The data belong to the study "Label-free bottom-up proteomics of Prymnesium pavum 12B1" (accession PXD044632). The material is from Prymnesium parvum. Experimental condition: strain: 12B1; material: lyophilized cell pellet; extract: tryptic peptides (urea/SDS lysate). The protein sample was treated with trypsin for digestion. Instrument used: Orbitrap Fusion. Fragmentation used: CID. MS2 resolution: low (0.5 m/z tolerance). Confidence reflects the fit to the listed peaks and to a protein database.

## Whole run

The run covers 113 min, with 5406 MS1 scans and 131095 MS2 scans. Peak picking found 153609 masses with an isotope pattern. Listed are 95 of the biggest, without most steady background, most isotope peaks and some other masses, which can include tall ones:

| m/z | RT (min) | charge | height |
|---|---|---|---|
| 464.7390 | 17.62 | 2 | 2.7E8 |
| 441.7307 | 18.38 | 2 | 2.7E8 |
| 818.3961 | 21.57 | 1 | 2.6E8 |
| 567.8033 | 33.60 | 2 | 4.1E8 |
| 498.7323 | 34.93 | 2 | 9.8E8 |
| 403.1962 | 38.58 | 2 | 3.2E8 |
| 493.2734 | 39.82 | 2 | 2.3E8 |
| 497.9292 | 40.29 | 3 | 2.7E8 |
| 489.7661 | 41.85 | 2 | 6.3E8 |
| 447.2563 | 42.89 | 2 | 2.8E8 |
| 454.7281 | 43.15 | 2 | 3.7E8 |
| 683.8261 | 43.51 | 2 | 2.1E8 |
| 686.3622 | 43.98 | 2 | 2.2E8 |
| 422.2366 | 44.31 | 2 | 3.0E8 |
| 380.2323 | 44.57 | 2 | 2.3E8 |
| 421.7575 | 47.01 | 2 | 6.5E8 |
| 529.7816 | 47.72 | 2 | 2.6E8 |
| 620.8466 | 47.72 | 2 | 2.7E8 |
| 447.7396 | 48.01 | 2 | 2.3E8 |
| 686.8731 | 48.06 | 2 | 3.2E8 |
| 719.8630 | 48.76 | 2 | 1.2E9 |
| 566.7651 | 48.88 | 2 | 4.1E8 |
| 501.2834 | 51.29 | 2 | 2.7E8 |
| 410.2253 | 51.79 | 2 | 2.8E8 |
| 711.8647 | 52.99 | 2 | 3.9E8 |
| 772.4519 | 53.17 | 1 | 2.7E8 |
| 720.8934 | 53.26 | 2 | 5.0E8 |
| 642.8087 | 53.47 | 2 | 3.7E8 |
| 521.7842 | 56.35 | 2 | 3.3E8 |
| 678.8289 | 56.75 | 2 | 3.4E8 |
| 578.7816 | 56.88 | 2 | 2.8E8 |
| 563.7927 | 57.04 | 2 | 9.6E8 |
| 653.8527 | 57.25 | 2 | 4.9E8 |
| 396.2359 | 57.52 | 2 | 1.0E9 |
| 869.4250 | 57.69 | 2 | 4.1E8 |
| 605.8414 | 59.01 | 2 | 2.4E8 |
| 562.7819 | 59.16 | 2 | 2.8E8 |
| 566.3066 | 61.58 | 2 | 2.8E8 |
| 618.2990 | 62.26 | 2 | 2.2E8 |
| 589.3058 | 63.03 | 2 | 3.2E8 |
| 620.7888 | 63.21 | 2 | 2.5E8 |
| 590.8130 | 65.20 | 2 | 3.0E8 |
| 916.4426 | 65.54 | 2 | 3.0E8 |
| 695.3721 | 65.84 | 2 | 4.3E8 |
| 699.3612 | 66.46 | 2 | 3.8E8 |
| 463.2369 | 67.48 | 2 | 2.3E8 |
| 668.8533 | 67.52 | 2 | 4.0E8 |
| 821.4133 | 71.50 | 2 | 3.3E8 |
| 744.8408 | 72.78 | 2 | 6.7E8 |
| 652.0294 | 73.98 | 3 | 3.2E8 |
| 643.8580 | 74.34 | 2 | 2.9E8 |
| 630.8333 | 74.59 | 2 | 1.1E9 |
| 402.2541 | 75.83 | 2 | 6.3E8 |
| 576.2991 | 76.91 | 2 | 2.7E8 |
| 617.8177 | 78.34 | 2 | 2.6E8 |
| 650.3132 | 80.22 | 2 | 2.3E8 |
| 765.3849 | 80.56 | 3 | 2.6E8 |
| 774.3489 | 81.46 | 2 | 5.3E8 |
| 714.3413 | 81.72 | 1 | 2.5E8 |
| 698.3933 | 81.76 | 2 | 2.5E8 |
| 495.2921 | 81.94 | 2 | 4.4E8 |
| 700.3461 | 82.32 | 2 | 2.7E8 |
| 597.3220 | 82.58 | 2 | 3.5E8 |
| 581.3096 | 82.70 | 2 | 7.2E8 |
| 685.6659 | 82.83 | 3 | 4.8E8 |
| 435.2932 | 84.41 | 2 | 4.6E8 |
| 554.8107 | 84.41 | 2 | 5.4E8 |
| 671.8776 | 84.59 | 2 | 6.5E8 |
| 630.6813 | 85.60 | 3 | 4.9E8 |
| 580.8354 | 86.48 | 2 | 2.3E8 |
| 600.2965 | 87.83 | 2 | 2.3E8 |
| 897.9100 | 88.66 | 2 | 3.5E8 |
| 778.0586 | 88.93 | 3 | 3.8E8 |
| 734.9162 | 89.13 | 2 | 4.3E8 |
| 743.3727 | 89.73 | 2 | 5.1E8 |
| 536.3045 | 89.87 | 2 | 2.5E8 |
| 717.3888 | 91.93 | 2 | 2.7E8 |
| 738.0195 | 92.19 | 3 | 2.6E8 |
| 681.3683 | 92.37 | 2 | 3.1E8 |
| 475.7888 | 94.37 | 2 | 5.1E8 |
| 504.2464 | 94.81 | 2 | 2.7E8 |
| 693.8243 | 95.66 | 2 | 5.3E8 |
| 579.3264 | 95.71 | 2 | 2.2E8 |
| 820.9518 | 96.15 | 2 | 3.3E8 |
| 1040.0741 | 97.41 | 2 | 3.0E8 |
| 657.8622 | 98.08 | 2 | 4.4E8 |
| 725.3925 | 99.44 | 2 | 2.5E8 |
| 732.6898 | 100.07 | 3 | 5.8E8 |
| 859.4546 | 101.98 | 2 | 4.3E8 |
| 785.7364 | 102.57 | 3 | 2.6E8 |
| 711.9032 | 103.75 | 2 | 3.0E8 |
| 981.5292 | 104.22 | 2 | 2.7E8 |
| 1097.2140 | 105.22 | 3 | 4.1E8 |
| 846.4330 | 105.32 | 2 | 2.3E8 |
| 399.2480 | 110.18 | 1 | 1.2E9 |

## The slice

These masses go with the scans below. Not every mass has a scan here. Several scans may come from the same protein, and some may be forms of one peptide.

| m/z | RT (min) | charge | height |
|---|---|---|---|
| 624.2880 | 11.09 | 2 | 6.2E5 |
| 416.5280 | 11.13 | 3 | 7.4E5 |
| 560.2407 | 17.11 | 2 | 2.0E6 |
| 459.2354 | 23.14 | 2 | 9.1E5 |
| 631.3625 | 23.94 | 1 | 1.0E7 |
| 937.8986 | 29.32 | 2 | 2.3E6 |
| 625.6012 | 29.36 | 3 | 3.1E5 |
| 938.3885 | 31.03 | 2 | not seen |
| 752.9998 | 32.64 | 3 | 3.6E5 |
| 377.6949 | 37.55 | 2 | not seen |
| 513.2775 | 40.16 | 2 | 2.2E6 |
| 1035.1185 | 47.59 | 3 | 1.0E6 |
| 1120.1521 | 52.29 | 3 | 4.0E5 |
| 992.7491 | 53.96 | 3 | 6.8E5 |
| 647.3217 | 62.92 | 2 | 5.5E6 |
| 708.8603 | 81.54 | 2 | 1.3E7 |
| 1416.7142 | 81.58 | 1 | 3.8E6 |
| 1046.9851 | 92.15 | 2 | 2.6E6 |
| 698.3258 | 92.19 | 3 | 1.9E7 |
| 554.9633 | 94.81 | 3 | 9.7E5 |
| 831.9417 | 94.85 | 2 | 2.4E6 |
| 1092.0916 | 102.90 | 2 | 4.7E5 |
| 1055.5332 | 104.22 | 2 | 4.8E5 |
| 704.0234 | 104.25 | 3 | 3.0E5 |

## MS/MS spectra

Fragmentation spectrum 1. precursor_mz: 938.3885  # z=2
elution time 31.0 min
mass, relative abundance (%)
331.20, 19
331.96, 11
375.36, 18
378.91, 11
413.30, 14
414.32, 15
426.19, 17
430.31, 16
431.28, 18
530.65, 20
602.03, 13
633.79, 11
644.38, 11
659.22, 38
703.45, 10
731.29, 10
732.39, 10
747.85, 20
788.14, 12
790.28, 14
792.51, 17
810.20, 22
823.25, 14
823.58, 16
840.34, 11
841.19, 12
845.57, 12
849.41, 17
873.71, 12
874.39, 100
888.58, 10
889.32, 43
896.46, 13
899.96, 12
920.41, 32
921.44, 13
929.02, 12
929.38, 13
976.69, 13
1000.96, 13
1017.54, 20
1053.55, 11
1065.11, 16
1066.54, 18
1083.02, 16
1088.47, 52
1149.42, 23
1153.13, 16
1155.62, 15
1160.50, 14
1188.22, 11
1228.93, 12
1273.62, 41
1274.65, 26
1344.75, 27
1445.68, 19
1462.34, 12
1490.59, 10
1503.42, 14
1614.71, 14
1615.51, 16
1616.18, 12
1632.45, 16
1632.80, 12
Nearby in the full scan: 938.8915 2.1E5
Peak identities:
mz,ion
430.31,y4
703.45,y7 +TGN(deam)
888.58,y9 +NA
1017.54,y10 +E
1088.47,y11 +A
1273.62,y13 +GQ
1344.75,y14 +A
1445.68,y15 +T
845.57,y17 2+ +DE
431.28,b4
1632.80,b17
1155.62,b12-H2O
1614.71,b17-H2O
413.30,b4-H2O or y4-NH3
788.14,y16 2+ or b8
929.38,p-H2O 2+
Putative peptide: ADDETAGQAENATGN(deam)GEPK - probable
Source protein: CSD domain-containing protein (AB1Y20_000256, A0AB34K7L4)

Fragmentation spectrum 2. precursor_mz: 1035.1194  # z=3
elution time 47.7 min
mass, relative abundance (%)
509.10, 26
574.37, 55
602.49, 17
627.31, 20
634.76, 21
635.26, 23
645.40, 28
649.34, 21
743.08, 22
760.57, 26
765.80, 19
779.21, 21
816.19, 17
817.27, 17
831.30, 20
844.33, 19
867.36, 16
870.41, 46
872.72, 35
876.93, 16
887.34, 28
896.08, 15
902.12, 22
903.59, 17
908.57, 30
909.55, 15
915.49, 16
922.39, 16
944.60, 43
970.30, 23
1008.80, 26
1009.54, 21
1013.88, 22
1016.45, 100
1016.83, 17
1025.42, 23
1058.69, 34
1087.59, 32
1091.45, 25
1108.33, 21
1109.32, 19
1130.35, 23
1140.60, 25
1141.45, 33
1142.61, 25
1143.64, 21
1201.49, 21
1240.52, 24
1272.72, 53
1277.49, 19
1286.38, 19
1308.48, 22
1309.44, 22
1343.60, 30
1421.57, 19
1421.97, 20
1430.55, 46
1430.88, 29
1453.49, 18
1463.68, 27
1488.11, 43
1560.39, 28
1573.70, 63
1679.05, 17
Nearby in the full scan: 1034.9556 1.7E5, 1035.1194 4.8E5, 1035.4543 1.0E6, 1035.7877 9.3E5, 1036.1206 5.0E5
Peak identities:
mz,ion
887.34,y9
1016.45,y10 +E
1087.59,y11 +A
1272.72,y13 +GQ
1343.60,y14 +A
1573.70,y16 +ET
1130.35,y23 2+
1488.11,y30 2+
844.33,b8
915.49,b9 +A
765.80,b15 2+
944.60,b19 2+
1008.80,b20 2+ +Q
1201.49,b24 2+
1430.55,b29 2+
870.41,y9-NH3
627.31,b6-NH3
1421.57,b29-H2O 2+
Putative peptide: KEADAEAEAEGKADDETAGQAENATGNGEPK - probable
Source protein: CSD domain-containing protein (AB1Y20_000256, A0AB34K7L4)

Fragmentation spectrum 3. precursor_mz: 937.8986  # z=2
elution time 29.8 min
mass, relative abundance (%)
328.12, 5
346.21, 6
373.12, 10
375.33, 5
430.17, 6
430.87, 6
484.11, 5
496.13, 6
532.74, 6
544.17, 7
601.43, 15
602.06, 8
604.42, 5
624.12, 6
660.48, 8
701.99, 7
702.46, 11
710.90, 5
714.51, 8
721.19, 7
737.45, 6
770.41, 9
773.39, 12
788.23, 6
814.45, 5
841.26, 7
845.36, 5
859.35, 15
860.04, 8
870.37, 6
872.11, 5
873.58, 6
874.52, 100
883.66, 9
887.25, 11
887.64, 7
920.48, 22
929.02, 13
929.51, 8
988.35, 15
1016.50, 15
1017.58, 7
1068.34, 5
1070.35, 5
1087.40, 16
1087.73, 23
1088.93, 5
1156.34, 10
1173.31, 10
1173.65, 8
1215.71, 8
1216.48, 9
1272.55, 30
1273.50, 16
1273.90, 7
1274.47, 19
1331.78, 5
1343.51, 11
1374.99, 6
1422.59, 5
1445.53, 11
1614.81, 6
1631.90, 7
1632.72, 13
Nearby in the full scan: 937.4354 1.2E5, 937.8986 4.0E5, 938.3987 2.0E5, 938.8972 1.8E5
Against scan 2, this peptide measures about 1228.55 Da lighter. Recurring here: that scan's y9, y10, y11, y13 and y14.
Peak identities:
mz,ion
373.12,y3 +EPK
430.17,y4 +G
544.17,y5 +N
601.43,y6 +G
702.46,y7 +T
773.39,y8 +A
887.25,y9 +N
1016.50,y10 +E
1087.73,y11 +A
1215.71,y12 +Q
1272.55,y13 +G
1343.51,y14 +A
788.23,b8
859.35,b9 +A
988.35,b10 +E
1173.31,b12 +NA
1274.47,b13 +T
1445.53,b15 +GN
870.37,y9-NH3
1070.35,y11-NH3
770.41,b8-H2O
841.26,b9-H2O
1156.34,b12-NH3
929.02,p-H2O 2+
1017.58,y10 isotope
1273.50,y13 isotope
Putative peptide: ADDETAGQAENATGNGEPK - secure
Source protein: CSD domain-containing protein (AB1Y20_000256, A0AB34K7L4)

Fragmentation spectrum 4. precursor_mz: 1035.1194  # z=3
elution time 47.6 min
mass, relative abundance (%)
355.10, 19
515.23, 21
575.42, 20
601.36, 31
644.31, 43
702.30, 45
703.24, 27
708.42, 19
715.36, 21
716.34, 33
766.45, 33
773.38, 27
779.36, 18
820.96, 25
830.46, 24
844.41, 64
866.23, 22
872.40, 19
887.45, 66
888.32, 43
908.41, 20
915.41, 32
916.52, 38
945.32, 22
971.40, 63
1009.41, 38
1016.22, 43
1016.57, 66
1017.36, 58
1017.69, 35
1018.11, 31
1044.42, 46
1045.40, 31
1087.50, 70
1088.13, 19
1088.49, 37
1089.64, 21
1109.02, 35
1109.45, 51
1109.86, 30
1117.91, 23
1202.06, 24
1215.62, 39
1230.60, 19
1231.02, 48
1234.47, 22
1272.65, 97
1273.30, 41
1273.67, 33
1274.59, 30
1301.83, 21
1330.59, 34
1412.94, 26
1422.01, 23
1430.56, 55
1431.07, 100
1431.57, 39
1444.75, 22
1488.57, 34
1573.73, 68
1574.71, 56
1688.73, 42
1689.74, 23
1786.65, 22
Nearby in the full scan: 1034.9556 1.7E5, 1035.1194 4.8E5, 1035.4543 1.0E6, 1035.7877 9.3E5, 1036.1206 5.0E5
Same precursor as scan 2 and at about the same time. The peaks in common include scan 2's b8, b9, y9, y10, y11, y13, y16 and y30 2+.
Peak identities:
mz,ion
601.36,y6
702.30,y7 +T
773.38,y8 +A
887.45,y9 +N
1016.57,y10 +E
1087.50,y11 +A
1215.62,y12 +Q
1272.65,y13 +G
1444.75,y15 +TA
1573.73,y16 +E
1688.73,y17 +D
1231.02,y25 2+
820.96,y25 3+
1330.59,y27 2+ +AE
1488.57,y30 2+ +EAD
515.23,b5
644.31,b6 +E
715.36,b7 +A
844.41,b8 +E
915.41,b9 +A
708.42,b14 2+
830.46,b16 2+ +DE
916.52,b18 2+ +TA
945.32,b19 2+ +G
1009.41,b20 2+ +Q
1109.45,b22 2+ +AE
1431.07,b29 2+
1044.42,b10 or b21 2+
888.32,y9 isotope
1574.71,y16 isotope
1689.74,y17 isotope
Putative peptide: KEADAEAEAEGKADDETAGQAENATGNGEPK - secure
Source protein: CSD domain-containing protein (AB1Y20_000256, A0AB34K7L4)

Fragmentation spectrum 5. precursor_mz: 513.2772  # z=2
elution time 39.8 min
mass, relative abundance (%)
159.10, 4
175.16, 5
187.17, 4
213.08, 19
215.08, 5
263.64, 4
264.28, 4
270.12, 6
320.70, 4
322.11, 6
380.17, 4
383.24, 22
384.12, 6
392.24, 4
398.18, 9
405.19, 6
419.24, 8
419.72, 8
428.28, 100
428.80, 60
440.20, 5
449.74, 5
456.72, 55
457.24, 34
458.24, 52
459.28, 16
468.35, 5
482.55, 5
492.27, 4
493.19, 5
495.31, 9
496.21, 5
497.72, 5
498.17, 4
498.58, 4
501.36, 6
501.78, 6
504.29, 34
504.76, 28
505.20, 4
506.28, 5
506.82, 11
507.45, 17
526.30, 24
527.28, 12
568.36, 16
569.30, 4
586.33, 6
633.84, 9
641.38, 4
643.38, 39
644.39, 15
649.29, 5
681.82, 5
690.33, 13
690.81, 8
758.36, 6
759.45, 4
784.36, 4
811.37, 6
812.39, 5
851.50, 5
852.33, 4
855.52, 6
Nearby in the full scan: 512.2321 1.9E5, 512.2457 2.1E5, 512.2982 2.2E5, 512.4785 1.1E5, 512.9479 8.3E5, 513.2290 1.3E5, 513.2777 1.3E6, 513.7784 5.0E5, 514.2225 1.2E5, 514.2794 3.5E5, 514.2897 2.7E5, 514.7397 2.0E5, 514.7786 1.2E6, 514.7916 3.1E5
Peak identities:
mz,ion
175.16,y1 +R
458.24,y3 +PW
586.33,y4 +K
643.38,y5 +G
758.36,y6 +D
855.52,y7 +P
428.28,y7 2+
456.72,y8 2+ +G
383.24,b4
568.36,b6 +GK
851.50,b8 +PW
504.29,p-H2O 2+
159.10,immonium W
384.12,b4 isotope
459.28,y3 isotope
644.39,y5 isotope
759.45,y6 isotope
Putative peptide: LGPDGKPWR - secure
Source protein: CSD domain-containing protein (AB1Y20_000256, A0AB34K7L4)

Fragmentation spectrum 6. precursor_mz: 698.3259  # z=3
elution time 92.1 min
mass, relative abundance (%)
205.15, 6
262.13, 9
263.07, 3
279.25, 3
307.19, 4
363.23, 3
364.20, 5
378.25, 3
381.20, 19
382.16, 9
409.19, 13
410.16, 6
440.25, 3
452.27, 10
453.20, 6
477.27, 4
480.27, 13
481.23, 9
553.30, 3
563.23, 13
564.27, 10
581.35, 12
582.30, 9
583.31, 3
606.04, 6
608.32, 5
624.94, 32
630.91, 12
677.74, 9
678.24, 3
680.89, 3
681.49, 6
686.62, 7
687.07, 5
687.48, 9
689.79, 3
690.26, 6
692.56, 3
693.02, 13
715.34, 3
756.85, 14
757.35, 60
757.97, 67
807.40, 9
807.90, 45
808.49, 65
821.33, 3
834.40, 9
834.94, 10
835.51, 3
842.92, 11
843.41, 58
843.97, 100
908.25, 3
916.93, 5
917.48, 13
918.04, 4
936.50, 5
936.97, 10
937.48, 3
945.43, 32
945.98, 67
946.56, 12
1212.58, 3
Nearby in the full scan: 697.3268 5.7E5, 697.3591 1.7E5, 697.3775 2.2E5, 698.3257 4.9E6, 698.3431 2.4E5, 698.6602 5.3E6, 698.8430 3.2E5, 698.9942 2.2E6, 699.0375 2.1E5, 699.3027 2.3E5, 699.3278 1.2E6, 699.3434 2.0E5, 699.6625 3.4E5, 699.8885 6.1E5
Peak identities:
mz,ion
440.25,y3 +HQR
757.35,y13 2+
842.92,y15 2+ +AT
945.43,y17 2+ +GF
205.15,b2 +GF
262.13,b3 +G
409.19,b4 +F
480.27,b5 +A
581.35,b6 +T
678.24,b7 +P
936.50,b9 +EE
563.23,b6-H2O
452.27,a5
553.30,a6
807.40,b8 or y14 2+
692.56,p-H2O 3+
Putative peptide: GFGFATPEEGGEDIFVHQR - probable
Source protein: CSD domain-containing protein (AB1Y20_000256, A0AB34K7L4)

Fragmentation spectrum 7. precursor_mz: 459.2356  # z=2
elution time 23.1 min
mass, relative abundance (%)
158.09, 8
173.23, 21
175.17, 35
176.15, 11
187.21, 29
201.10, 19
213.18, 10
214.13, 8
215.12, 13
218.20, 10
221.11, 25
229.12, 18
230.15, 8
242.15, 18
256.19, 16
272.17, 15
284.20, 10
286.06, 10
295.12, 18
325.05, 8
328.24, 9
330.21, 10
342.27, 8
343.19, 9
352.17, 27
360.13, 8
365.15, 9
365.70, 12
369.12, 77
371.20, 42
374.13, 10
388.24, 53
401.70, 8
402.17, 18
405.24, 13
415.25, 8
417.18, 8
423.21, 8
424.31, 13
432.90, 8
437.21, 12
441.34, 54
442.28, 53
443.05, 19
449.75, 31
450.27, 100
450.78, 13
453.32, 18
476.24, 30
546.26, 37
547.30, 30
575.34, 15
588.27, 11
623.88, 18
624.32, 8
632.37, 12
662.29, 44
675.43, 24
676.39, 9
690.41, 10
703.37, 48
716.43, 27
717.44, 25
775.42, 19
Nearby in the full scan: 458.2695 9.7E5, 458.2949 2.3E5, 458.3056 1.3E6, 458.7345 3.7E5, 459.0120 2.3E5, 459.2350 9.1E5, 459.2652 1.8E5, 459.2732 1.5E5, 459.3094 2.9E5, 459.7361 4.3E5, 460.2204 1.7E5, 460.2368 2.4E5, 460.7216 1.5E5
Peak identities:
mz,ion
175.17,y1 +R
405.24,y3 +TE
476.24,y4 +A
547.30,y5 +A
662.29,y6 +D
775.42,y7 +I
256.19,b3 +AAI
371.20,b4 +D
158.09,y1-NH3
388.24,y7 2+ or y3-NH3
450.27,p-H2O 2+
Putative peptide: AAIDAATER - secure
Source protein: Uncharacterized protein (AB1Y20_015021, A0AB34JZ57)

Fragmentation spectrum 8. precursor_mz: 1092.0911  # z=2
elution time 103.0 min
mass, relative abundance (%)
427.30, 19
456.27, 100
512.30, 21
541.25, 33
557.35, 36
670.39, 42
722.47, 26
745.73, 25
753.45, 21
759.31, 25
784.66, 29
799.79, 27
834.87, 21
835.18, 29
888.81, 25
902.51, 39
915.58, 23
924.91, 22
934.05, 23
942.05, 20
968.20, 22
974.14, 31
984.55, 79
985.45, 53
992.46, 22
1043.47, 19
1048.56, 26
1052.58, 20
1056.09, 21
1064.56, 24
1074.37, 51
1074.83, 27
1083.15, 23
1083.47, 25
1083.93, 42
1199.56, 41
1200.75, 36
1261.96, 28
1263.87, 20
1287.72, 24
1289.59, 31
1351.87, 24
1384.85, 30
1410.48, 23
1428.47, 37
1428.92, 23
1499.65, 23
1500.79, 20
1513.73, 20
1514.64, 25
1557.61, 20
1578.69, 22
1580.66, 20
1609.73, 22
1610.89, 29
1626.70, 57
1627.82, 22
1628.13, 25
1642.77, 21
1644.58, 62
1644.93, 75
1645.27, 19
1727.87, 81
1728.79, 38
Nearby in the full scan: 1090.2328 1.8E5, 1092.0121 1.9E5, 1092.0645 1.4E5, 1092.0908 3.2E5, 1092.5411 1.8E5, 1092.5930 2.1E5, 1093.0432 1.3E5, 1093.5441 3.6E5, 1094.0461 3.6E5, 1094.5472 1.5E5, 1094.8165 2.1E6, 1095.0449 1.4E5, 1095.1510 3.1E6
Peak identities:
mz,ion
456.27,y4
557.35,y5 +T
670.39,y6 +L
984.55,y9 +GQE
1428.47,y13
1499.65,y14 +A
1048.56,y20 2+
915.58,b9
1199.56,b12 +GQV
1384.85,b14 +GQ
1513.73,b15 +E
1626.70,b16 +L
1727.87,b17 +T
1609.73,b16-NH3
1083.15,p-H2O 2+
985.45,y9 isotope
1200.75,b12 isotope
1500.79,y14 isotope
1627.82,b16 isotope
1728.79,b17 isotope
Putative peptide: SVILLTGAC(cam)GQVGQELTPALR - secure
Source protein: L-threonine 3-dehydrogenase, mitochondrial (AB1Y20_014055, A0AB34IFW9)

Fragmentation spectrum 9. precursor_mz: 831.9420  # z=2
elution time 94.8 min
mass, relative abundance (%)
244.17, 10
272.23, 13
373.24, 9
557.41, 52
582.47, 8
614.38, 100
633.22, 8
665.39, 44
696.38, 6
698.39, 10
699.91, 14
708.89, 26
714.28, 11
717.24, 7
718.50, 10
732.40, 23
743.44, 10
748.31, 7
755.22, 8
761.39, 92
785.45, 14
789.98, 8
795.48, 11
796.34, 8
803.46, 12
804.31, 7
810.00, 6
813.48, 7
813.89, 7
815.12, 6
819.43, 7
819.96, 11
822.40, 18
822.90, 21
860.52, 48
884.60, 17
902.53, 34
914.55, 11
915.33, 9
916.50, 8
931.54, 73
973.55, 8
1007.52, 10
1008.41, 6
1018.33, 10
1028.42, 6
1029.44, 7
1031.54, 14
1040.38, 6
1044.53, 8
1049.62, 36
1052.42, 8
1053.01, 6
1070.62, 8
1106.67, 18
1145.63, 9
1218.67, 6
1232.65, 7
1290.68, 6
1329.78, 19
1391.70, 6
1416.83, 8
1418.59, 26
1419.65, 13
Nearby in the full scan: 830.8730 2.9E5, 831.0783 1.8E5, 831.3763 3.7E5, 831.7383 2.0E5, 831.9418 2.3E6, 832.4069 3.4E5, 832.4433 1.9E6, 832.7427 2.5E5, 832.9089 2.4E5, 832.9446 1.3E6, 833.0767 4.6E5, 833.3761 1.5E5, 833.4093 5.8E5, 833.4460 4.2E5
Peak identities:
mz,ion
272.23,y2 +PR
373.24,y3 +T
557.41,y5 +PS
614.38,y6 +G
761.39,y7 +F
860.52,y8 +V
931.54,y9 +A
1044.53,y10 +I
1145.63,y11 +T
1232.65,y12 +S
1329.78,y13 +P
665.39,y13 2+
1416.83,y14 +S
708.89,y14 2+
732.40,b7
803.46,b8 +A
902.53,b9 +V
1049.62,b10 +F
1106.67,b11 +G
1290.68,b13 +PS
1391.70,b14 +T
743.44,y7-H2O
914.55,y9-NH3
699.91,y14-H2O 2+
785.45,b8-H2O
884.60,b9-H2O
1031.54,b10-H2O
822.90,p-H2O 2+
804.31,b8 isotope
Putative peptide: VFSPSTIAVFGPSTPR - secure
Source protein: L-threonine 3-dehydrogenase, mitochondrial (AB1Y20_014055, A0AB34IFW9)

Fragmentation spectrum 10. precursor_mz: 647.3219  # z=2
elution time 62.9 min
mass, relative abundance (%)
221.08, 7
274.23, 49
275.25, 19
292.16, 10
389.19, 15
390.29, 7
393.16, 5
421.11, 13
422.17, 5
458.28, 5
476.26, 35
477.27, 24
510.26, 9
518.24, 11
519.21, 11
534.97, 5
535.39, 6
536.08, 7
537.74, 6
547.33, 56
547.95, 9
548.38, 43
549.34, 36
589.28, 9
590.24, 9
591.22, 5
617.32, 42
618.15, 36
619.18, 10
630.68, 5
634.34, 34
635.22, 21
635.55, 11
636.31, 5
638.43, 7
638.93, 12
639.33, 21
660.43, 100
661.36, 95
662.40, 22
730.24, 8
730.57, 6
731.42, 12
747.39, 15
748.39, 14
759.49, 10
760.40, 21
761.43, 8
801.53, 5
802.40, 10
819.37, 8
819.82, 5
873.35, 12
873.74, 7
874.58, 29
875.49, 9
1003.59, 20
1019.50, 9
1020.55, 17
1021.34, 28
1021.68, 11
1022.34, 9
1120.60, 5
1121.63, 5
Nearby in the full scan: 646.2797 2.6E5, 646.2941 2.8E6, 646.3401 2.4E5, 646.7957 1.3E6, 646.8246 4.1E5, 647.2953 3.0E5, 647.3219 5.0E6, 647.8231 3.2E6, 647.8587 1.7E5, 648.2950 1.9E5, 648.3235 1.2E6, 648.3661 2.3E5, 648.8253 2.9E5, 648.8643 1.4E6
Peak identities:
mz,ion
274.23,y2 +VR
389.19,y3 +D
476.26,y4 +S
547.33,y5 +A
660.43,y6 +I
759.49,y7 +V
221.08,b2 +YG
292.16,b3 +A
421.11,b4 +E
535.39,b5 +N
634.34,b6 +V
747.39,b7 +I
1020.55,b10 +ASD
458.28,y4-H2O
518.24,b5-NH3
617.32,b6-NH3
801.53,b8-NH3
393.16,a4
638.43,p-H2O 2+
Putative peptide: YGAENVIASDVR - secure
Source protein: L-threonine 3-dehydrogenase, mitochondrial (AB1Y20_014055, A0AB34IFW9)

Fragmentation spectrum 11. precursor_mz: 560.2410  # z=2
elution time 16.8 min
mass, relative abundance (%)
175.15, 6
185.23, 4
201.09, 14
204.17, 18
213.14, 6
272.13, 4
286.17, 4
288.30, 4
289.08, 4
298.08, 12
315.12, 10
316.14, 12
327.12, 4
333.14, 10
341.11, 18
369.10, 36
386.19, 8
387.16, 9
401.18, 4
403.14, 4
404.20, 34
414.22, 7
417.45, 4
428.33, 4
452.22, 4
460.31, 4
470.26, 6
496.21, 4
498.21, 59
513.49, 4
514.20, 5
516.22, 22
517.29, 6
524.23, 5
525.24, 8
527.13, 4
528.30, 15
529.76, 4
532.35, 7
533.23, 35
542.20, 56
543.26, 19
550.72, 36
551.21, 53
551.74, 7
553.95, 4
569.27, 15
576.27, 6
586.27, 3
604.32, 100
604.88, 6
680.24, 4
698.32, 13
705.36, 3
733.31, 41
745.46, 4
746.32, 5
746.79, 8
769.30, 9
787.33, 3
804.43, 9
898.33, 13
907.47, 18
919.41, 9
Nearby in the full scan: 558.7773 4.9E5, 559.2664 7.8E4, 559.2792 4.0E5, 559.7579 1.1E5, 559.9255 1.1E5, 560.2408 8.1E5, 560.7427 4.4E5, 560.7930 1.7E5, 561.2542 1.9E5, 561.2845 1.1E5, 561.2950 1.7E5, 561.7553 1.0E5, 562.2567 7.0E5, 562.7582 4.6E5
Peak identities:
mz,ion
204.17,y2 +GK
333.14,y3 +E
404.20,y4 +A
533.23,y5 +E
604.32,y6 +A
733.31,y7 +E
804.43,y8 +A
919.41,y9 +D
460.31,y9 2+
201.09,b2 +EA
316.14,b3 +D
387.16,b4 +A
516.22,b5 +E
315.12,y3-H2O
386.19,y4-H2O
586.27,y6-H2O
298.08,b3-H2O
369.10,b4-H2O
498.21,b5-H2O
569.27,b6-H2O
698.32,b7-H2O
769.30,b8-H2O
898.33,b9-H2O
551.21,p-H2O 2+
517.29,b5 isotope
Putative peptide: EADAEAEAEGK - secure
Source protein: CSD domain-containing protein (AB1Y20_000256, A0AB34K7L4)

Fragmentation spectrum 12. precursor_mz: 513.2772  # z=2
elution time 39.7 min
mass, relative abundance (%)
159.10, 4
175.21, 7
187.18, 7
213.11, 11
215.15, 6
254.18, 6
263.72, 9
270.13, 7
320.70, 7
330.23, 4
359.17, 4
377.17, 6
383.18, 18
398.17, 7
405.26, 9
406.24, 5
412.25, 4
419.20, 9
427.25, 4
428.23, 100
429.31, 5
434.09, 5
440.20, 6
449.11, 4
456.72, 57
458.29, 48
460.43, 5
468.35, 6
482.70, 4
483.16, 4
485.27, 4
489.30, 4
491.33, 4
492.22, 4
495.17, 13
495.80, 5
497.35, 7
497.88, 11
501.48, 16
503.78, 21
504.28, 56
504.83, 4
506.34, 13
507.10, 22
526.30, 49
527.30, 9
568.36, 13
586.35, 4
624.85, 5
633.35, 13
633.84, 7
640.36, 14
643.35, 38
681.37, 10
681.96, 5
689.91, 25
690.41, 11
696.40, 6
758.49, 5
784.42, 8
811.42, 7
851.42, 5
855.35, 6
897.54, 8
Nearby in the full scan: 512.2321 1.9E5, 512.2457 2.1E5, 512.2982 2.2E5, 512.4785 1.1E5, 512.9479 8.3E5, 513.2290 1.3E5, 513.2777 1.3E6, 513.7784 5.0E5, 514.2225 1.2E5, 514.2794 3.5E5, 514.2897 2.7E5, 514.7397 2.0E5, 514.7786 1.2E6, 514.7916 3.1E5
Same precursor as scan 5 and at about the same time. The peaks in common include scan 5's y1, y3, y4, y5, y6, y7, y7 2+ and y8 2+.
Peak identities:
mz,ion
175.21,y1 +R
458.29,y3 +PW
586.35,y4 +K
643.35,y5 +G
758.49,y6 +D
855.35,y7 +P
428.23,y7 2+
456.72,y8 2+ +G
383.18,b4
568.36,b6 +GK
851.42,b8 +PW
419.20,y7-H2O 2+
412.25,a5
504.28,p-H2O 2+
159.10,immonium W
Putative peptide: LGPDGKPWR - secure
Source protein: CSD domain-containing protein (AB1Y20_000256, A0AB34K7L4)

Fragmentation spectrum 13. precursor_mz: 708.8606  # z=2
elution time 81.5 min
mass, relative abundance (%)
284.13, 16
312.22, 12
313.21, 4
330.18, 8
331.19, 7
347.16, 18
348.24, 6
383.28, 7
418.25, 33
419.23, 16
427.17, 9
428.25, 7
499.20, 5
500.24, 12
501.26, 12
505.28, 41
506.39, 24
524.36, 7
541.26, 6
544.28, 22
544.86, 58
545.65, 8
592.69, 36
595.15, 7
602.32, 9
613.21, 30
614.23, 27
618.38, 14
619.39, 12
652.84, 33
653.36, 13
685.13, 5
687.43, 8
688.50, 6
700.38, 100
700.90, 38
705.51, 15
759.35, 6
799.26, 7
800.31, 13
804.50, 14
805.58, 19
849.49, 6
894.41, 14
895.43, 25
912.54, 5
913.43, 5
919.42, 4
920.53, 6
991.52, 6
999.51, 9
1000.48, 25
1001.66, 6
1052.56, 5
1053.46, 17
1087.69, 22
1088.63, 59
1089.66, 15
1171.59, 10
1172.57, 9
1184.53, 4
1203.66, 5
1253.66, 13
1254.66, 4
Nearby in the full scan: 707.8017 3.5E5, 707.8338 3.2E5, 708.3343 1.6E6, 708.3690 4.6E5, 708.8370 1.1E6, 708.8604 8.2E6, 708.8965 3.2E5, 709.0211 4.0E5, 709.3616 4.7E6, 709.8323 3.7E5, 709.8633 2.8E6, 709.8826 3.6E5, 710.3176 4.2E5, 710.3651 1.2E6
Peak identities:
mz,ion
347.16,y3 +TVK
418.25,y4 +A
505.28,y5 +S
618.38,y6 +L
705.51,y7 +S
804.50,y8 +V
919.42,y9 +D
1087.69,y11 +PA
544.28,y11 2+
427.17,b4
613.21,b6 +AD
799.26,b8 +VS
912.54,b9 +L
999.51,b10 +S
1171.59,b12 +AT
687.43,y7-H2O
1184.53,y12-H2O
312.22,b3-H2O
595.15,b6-H2O
894.41,b9-H2O
1052.56,b11-H2O
1172.57,b12 isotope
Putative peptide: (ac)-ATDPADVSLSATVK - secure
Source protein: CSD domain-containing protein (AB1Y20_000256, A0AB34K7L4)

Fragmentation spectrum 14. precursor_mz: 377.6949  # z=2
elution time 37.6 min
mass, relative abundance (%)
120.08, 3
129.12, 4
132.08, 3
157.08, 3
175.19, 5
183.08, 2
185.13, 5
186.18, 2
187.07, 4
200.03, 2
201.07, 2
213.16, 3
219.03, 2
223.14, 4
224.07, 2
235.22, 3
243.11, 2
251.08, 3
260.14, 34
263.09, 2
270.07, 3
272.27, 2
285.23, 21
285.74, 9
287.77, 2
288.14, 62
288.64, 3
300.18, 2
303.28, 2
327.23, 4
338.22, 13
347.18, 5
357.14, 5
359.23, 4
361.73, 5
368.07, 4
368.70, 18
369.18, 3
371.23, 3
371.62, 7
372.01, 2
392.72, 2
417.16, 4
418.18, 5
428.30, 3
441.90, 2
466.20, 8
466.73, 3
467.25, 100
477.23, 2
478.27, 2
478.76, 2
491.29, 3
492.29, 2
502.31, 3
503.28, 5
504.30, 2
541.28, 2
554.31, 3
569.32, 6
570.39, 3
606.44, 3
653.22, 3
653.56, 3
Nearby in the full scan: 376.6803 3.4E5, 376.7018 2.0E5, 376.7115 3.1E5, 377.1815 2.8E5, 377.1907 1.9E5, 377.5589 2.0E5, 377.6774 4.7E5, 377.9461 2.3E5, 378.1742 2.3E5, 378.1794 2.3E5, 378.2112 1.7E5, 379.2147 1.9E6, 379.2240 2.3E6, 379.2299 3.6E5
Peak identities: -
Putative peptide: unknown

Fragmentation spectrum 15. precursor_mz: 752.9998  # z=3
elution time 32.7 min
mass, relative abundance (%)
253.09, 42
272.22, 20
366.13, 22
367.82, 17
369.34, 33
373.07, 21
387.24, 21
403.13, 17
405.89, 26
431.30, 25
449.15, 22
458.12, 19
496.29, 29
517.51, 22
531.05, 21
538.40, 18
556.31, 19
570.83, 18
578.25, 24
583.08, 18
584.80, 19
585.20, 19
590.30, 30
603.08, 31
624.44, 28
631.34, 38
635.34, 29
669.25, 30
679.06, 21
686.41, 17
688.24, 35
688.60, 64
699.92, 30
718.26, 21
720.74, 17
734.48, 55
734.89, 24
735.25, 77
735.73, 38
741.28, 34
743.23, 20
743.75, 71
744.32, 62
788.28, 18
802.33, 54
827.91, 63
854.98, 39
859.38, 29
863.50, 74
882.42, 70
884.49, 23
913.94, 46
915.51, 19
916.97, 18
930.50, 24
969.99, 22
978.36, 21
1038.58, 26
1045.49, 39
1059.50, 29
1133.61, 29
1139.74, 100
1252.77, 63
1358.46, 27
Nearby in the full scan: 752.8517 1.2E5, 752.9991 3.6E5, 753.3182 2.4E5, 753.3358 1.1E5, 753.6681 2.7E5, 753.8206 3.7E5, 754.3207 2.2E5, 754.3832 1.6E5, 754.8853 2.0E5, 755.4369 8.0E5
Peak identities:
mz,ion
272.22,y2 +PR
635.34,y12 2+
699.92,y13 2+ +E
735.25,y14 2+ +A
827.91,y16 2+ +GQ
863.50,y17 2+ +A
913.94,y18 2+ +T
978.36,y19 2+ +E
431.30,b4
603.08,b6 +TA
788.28,b8 +GQ
859.38,b9 +A
585.20,b6-H2O
403.13,a4
578.25,y11 2+ or b12-H2O 2+
Putative peptide: ADDETAGQAENATGNGEPKEPR - probable
Source protein: CSD domain-containing protein (AB1Y20_000256, A0AB34K7L4)

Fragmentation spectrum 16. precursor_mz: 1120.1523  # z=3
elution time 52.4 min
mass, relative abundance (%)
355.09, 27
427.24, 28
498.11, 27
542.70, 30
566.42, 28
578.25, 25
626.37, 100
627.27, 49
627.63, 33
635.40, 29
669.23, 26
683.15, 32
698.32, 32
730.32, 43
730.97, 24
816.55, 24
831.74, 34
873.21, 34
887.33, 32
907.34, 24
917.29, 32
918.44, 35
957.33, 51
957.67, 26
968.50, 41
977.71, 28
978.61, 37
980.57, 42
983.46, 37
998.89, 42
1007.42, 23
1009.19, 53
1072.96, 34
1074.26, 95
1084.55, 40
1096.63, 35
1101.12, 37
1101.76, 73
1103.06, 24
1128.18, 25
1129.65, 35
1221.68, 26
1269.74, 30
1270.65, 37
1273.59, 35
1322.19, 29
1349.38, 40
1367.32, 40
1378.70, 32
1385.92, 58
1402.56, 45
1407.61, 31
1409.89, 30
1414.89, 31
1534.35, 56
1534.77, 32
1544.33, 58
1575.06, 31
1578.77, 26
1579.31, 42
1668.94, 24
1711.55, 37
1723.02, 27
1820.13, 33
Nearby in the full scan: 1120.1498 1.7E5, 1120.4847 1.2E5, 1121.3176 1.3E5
Peak identities:
mz,ion
626.37,y5
983.46,y9
1084.55,y10 +T
578.25,y11 2+ +A
1269.74,y12 +N
978.61,y19 2+
1221.68,y24 2+
1385.92,y27 2+ +EAE
1579.31,y31 2+
1402.56,b14
980.57,b20 2+
1101.76,b22 2+ +EN
1273.59,b26 2+
1414.89,b29 2+ +GEP
498.11,b5-H2O
1534.77,b31-H2O 2+
542.70,y10 2+ or b11-H2O 2+
635.40,y12 2+ or b13-H2O 2+
627.27,y5 isotope
Putative peptide: EADAEAEAEGKADDETAGQAENATGNGEPKEPR selected as M+1 - probable
Source protein: CSD domain-containing protein (AB1Y20_000256, A0AB34K7L4)

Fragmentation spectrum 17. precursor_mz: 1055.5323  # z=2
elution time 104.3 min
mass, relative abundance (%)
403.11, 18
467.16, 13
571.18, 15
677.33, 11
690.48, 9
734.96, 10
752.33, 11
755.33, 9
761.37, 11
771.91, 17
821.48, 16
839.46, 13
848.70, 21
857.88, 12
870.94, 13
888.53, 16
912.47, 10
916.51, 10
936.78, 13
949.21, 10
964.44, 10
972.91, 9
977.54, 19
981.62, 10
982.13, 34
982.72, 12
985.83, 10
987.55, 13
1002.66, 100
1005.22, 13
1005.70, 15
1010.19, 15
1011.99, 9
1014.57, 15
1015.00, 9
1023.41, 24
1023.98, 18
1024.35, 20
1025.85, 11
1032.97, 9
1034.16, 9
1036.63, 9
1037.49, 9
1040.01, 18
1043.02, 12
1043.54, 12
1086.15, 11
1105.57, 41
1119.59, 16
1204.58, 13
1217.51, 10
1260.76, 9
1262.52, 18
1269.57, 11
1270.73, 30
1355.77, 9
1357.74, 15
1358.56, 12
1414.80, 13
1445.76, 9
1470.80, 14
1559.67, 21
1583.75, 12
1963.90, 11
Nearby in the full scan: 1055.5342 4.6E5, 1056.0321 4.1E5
Peak identities:
mz,ion
403.11,y4
690.48,y7 +SSI
761.37,y8 +A
848.70,y9 +S
977.54,y10 +E
1105.57,y12 +GA
1355.77,y14 +SY
1470.80,y15 +D
1583.75,y16 +L
1005.22,y20 2+
755.33,b7
1005.70,b9 +SY
1262.52,b12 +GAE
1963.90,b20
987.55,b9-H2O
Putative peptide: TLIAQLDSYGAESASSIANAK - secure
Source protein: BRO1 domain-containing protein (AB1Y20_020513, A0AB34JTN4)

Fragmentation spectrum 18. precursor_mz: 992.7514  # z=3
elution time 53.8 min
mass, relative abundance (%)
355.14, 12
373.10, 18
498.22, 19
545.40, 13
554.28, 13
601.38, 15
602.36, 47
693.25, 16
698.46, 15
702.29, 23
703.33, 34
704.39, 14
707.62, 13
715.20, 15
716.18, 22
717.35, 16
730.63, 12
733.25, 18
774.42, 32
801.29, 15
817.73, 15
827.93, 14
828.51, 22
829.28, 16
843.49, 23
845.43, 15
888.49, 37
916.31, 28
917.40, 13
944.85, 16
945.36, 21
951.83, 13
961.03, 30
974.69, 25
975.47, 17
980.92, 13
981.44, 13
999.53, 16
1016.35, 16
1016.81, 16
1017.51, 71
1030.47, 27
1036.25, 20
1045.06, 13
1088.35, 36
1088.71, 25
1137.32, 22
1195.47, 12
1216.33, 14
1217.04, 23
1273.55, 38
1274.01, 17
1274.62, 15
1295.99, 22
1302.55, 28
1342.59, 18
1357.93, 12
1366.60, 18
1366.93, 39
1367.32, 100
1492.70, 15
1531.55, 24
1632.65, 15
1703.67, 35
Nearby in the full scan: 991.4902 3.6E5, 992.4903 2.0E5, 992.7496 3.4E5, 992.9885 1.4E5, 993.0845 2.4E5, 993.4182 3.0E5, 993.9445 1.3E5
Relative to scan 1, this peptide measures about 1100.47 Da heavier. Shared peaks include that scan's y7, y9, y10, y11, y13 and y17 2+. Shifted by that mass: that scan's b4 to 1531.55 (b15 here).
Peak identities:
mz,ion
373.10,y3 +EPK
545.40,y5 +N(deam)G
602.36,y6 +G
703.33,y7 +T
774.42,y8 +A
888.49,y9 +N
1017.51,y10 +E
1088.35,y11 +A
1273.55,y13 +GQ
845.43,y17 2+
1195.47,y24 2+
1295.99,y26 2+ +EA
716.18,b7
916.31,b9 +AE
1531.55,b15
1632.65,b16 +T
1703.67,b17 +A
944.85,b19 2+ +GQ
1045.06,b21 2+ +AE
1274.01,b26 2+
1302.55,b27 2+ +G
1367.32,b28 2+ +E
355.14,y3-H2O
999.53,y10-H2O
498.22,b5-H2O
843.49,b17-H2O 2+
1216.33,y12 or b25 2+
704.39,y7 isotope
917.40,b9 isotope
Putative peptide: EADAEAEAEGKADDETAGQAENATGN(deam)GEPK - probable
Source protein: CSD domain-containing protein (AB1Y20_000256, A0AB34K7L4)

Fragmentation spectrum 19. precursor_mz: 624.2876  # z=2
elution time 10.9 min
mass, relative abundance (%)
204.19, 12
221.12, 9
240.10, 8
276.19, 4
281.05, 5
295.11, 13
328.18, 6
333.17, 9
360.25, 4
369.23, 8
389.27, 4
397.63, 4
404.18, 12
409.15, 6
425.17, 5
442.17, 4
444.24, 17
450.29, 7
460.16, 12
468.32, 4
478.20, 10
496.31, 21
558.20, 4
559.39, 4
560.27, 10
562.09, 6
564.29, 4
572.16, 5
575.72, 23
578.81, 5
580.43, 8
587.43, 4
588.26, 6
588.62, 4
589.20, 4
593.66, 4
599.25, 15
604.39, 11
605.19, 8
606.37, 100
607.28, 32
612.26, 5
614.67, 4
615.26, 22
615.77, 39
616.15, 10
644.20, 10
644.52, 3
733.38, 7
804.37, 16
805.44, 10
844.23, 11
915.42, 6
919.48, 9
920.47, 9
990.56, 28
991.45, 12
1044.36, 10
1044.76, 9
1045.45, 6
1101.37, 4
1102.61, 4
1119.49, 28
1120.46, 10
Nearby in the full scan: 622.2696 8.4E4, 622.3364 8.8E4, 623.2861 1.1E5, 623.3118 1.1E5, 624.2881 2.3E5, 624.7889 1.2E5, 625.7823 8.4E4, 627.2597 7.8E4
Relative to scan 11, the neutral mass is about 128.09 Da heavier. Recurring here: that scan's y2, y3, y4, y6, y7, y8, y9 and y9 2+. Moved by the same mass: scan 11's b3 to 444.24 (b4 here), b5 to 644.20 (b6 here).
Peak identities:
mz,ion
204.19,y2 +GK
333.17,y3 +E
404.18,y4 +A
604.39,y6 +AE
733.38,y7 +E
804.37,y8 +A
919.48,y9 +D
460.16,y9 2+
990.56,y10 +A
1119.49,y11 +E
560.27,y11 2+
444.24,b4
644.20,b6 +AE
844.23,b8 +AE
915.42,b9 +A
1044.36,b10 +E
240.10,b2-H2O
615.77,p-H2O 2+
805.44,y8 isotope
991.45,y10 isotope
1120.46,y11 isotope
Putative peptide: KEADAEAEAEGK - secure
Source protein: CSD domain-containing protein (AB1Y20_000256, A0AB34K7L4)

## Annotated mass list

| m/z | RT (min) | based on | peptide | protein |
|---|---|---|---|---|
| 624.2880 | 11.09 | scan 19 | KEADAEAEAEGK | CSD domain-containing protein (A0AB34K7L4) |
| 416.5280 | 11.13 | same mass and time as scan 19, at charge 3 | KEADAEAEAEGK | CSD domain-containing protein (A0AB34K7L4) |
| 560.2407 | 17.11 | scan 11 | EADAEAEAEGK | CSD domain-containing protein (A0AB34K7L4) |
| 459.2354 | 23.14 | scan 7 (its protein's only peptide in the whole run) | AAIDAATER | Uncharacterized protein (A0AB34JZ57) (rests on one peptide) |
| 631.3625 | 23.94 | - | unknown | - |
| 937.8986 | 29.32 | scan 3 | ADDETAGQAENATGNGEPK | CSD domain-containing protein (A0AB34K7L4) |
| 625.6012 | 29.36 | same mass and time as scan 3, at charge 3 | ADDETAGQAENATGNGEPK | CSD domain-containing protein (A0AB34K7L4) |
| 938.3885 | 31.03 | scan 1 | ADDETAGQAENATGN(deam)GEPK | CSD domain-containing protein (A0AB34K7L4) |
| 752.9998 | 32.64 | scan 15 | ADDETAGQAENATGNGEPKEPR | CSD domain-containing protein (A0AB34K7L4) |
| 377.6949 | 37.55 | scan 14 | unknown | - |
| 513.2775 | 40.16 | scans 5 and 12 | LGPDGKPWR | CSD domain-containing protein (A0AB34K7L4) |
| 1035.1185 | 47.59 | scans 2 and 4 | KEADAEAEAEGKADDETAGQAENATGNGEPK | CSD domain-containing protein (A0AB34K7L4) |
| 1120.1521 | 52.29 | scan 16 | EADAEAEAEGKADDETAGQAENATGNGEPKEPR selected as M+1 | CSD domain-containing protein (A0AB34K7L4) |
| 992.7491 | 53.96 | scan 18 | EADAEAEAEGKADDETAGQAENATGN(deam)GEPK | CSD domain-containing protein (A0AB34K7L4) |
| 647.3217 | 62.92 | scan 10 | YGAENVIASDVR | L-threonine 3-dehydrogenase, mitochondrial (A0AB34IFW9) |
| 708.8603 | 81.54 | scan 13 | (ac)-ATDPADVSLSATVK | CSD domain-containing protein (A0AB34K7L4) |
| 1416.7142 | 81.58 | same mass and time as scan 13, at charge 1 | (ac)-ATDPADVSLSATVK | CSD domain-containing protein (A0AB34K7L4) |
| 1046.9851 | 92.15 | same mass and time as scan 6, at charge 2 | GFGFATPEEGGEDIFVHQR | CSD domain-containing protein (A0AB34K7L4) |
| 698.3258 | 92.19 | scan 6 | GFGFATPEEGGEDIFVHQR | CSD domain-containing protein (A0AB34K7L4) |
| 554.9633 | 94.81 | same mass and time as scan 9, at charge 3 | VFSPSTIAVFGPSTPR | L-threonine 3-dehydrogenase, mitochondrial (A0AB34IFW9) |
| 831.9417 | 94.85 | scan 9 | VFSPSTIAVFGPSTPR | L-threonine 3-dehydrogenase, mitochondrial (A0AB34IFW9) |
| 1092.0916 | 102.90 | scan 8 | SVILLTGAC(cam)GQVGQELTPALR | L-threonine 3-dehydrogenase, mitochondrial (A0AB34IFW9) |
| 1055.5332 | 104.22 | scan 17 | TLIAQLDSYGAESASSIANAK | BRO1 domain-containing protein (A0AB34JTN4) |
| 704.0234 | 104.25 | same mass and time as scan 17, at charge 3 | TLIAQLDSYGAESASSIANAK | BRO1 domain-containing protein (A0AB34JTN4) |

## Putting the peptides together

- Scans 1, 2, 3, 4, 5, 6, 11, 12, 13, 15, 16, 18 and 19: 10 peptides of CSD domain-containing protein (AB1Y20_000256, A0AB34K7L4). These scans cover residues 2-15, 22-40 and 95-137 of its 185 residues.
- Scans 8, 9 and 10: 3 peptides of L-threonine 3-dehydrogenase, mitochondrial (AB1Y20_014055, A0AB34IFW9). These scans cover residues 16-36, 39-50 and 125-140 of its 358 residues.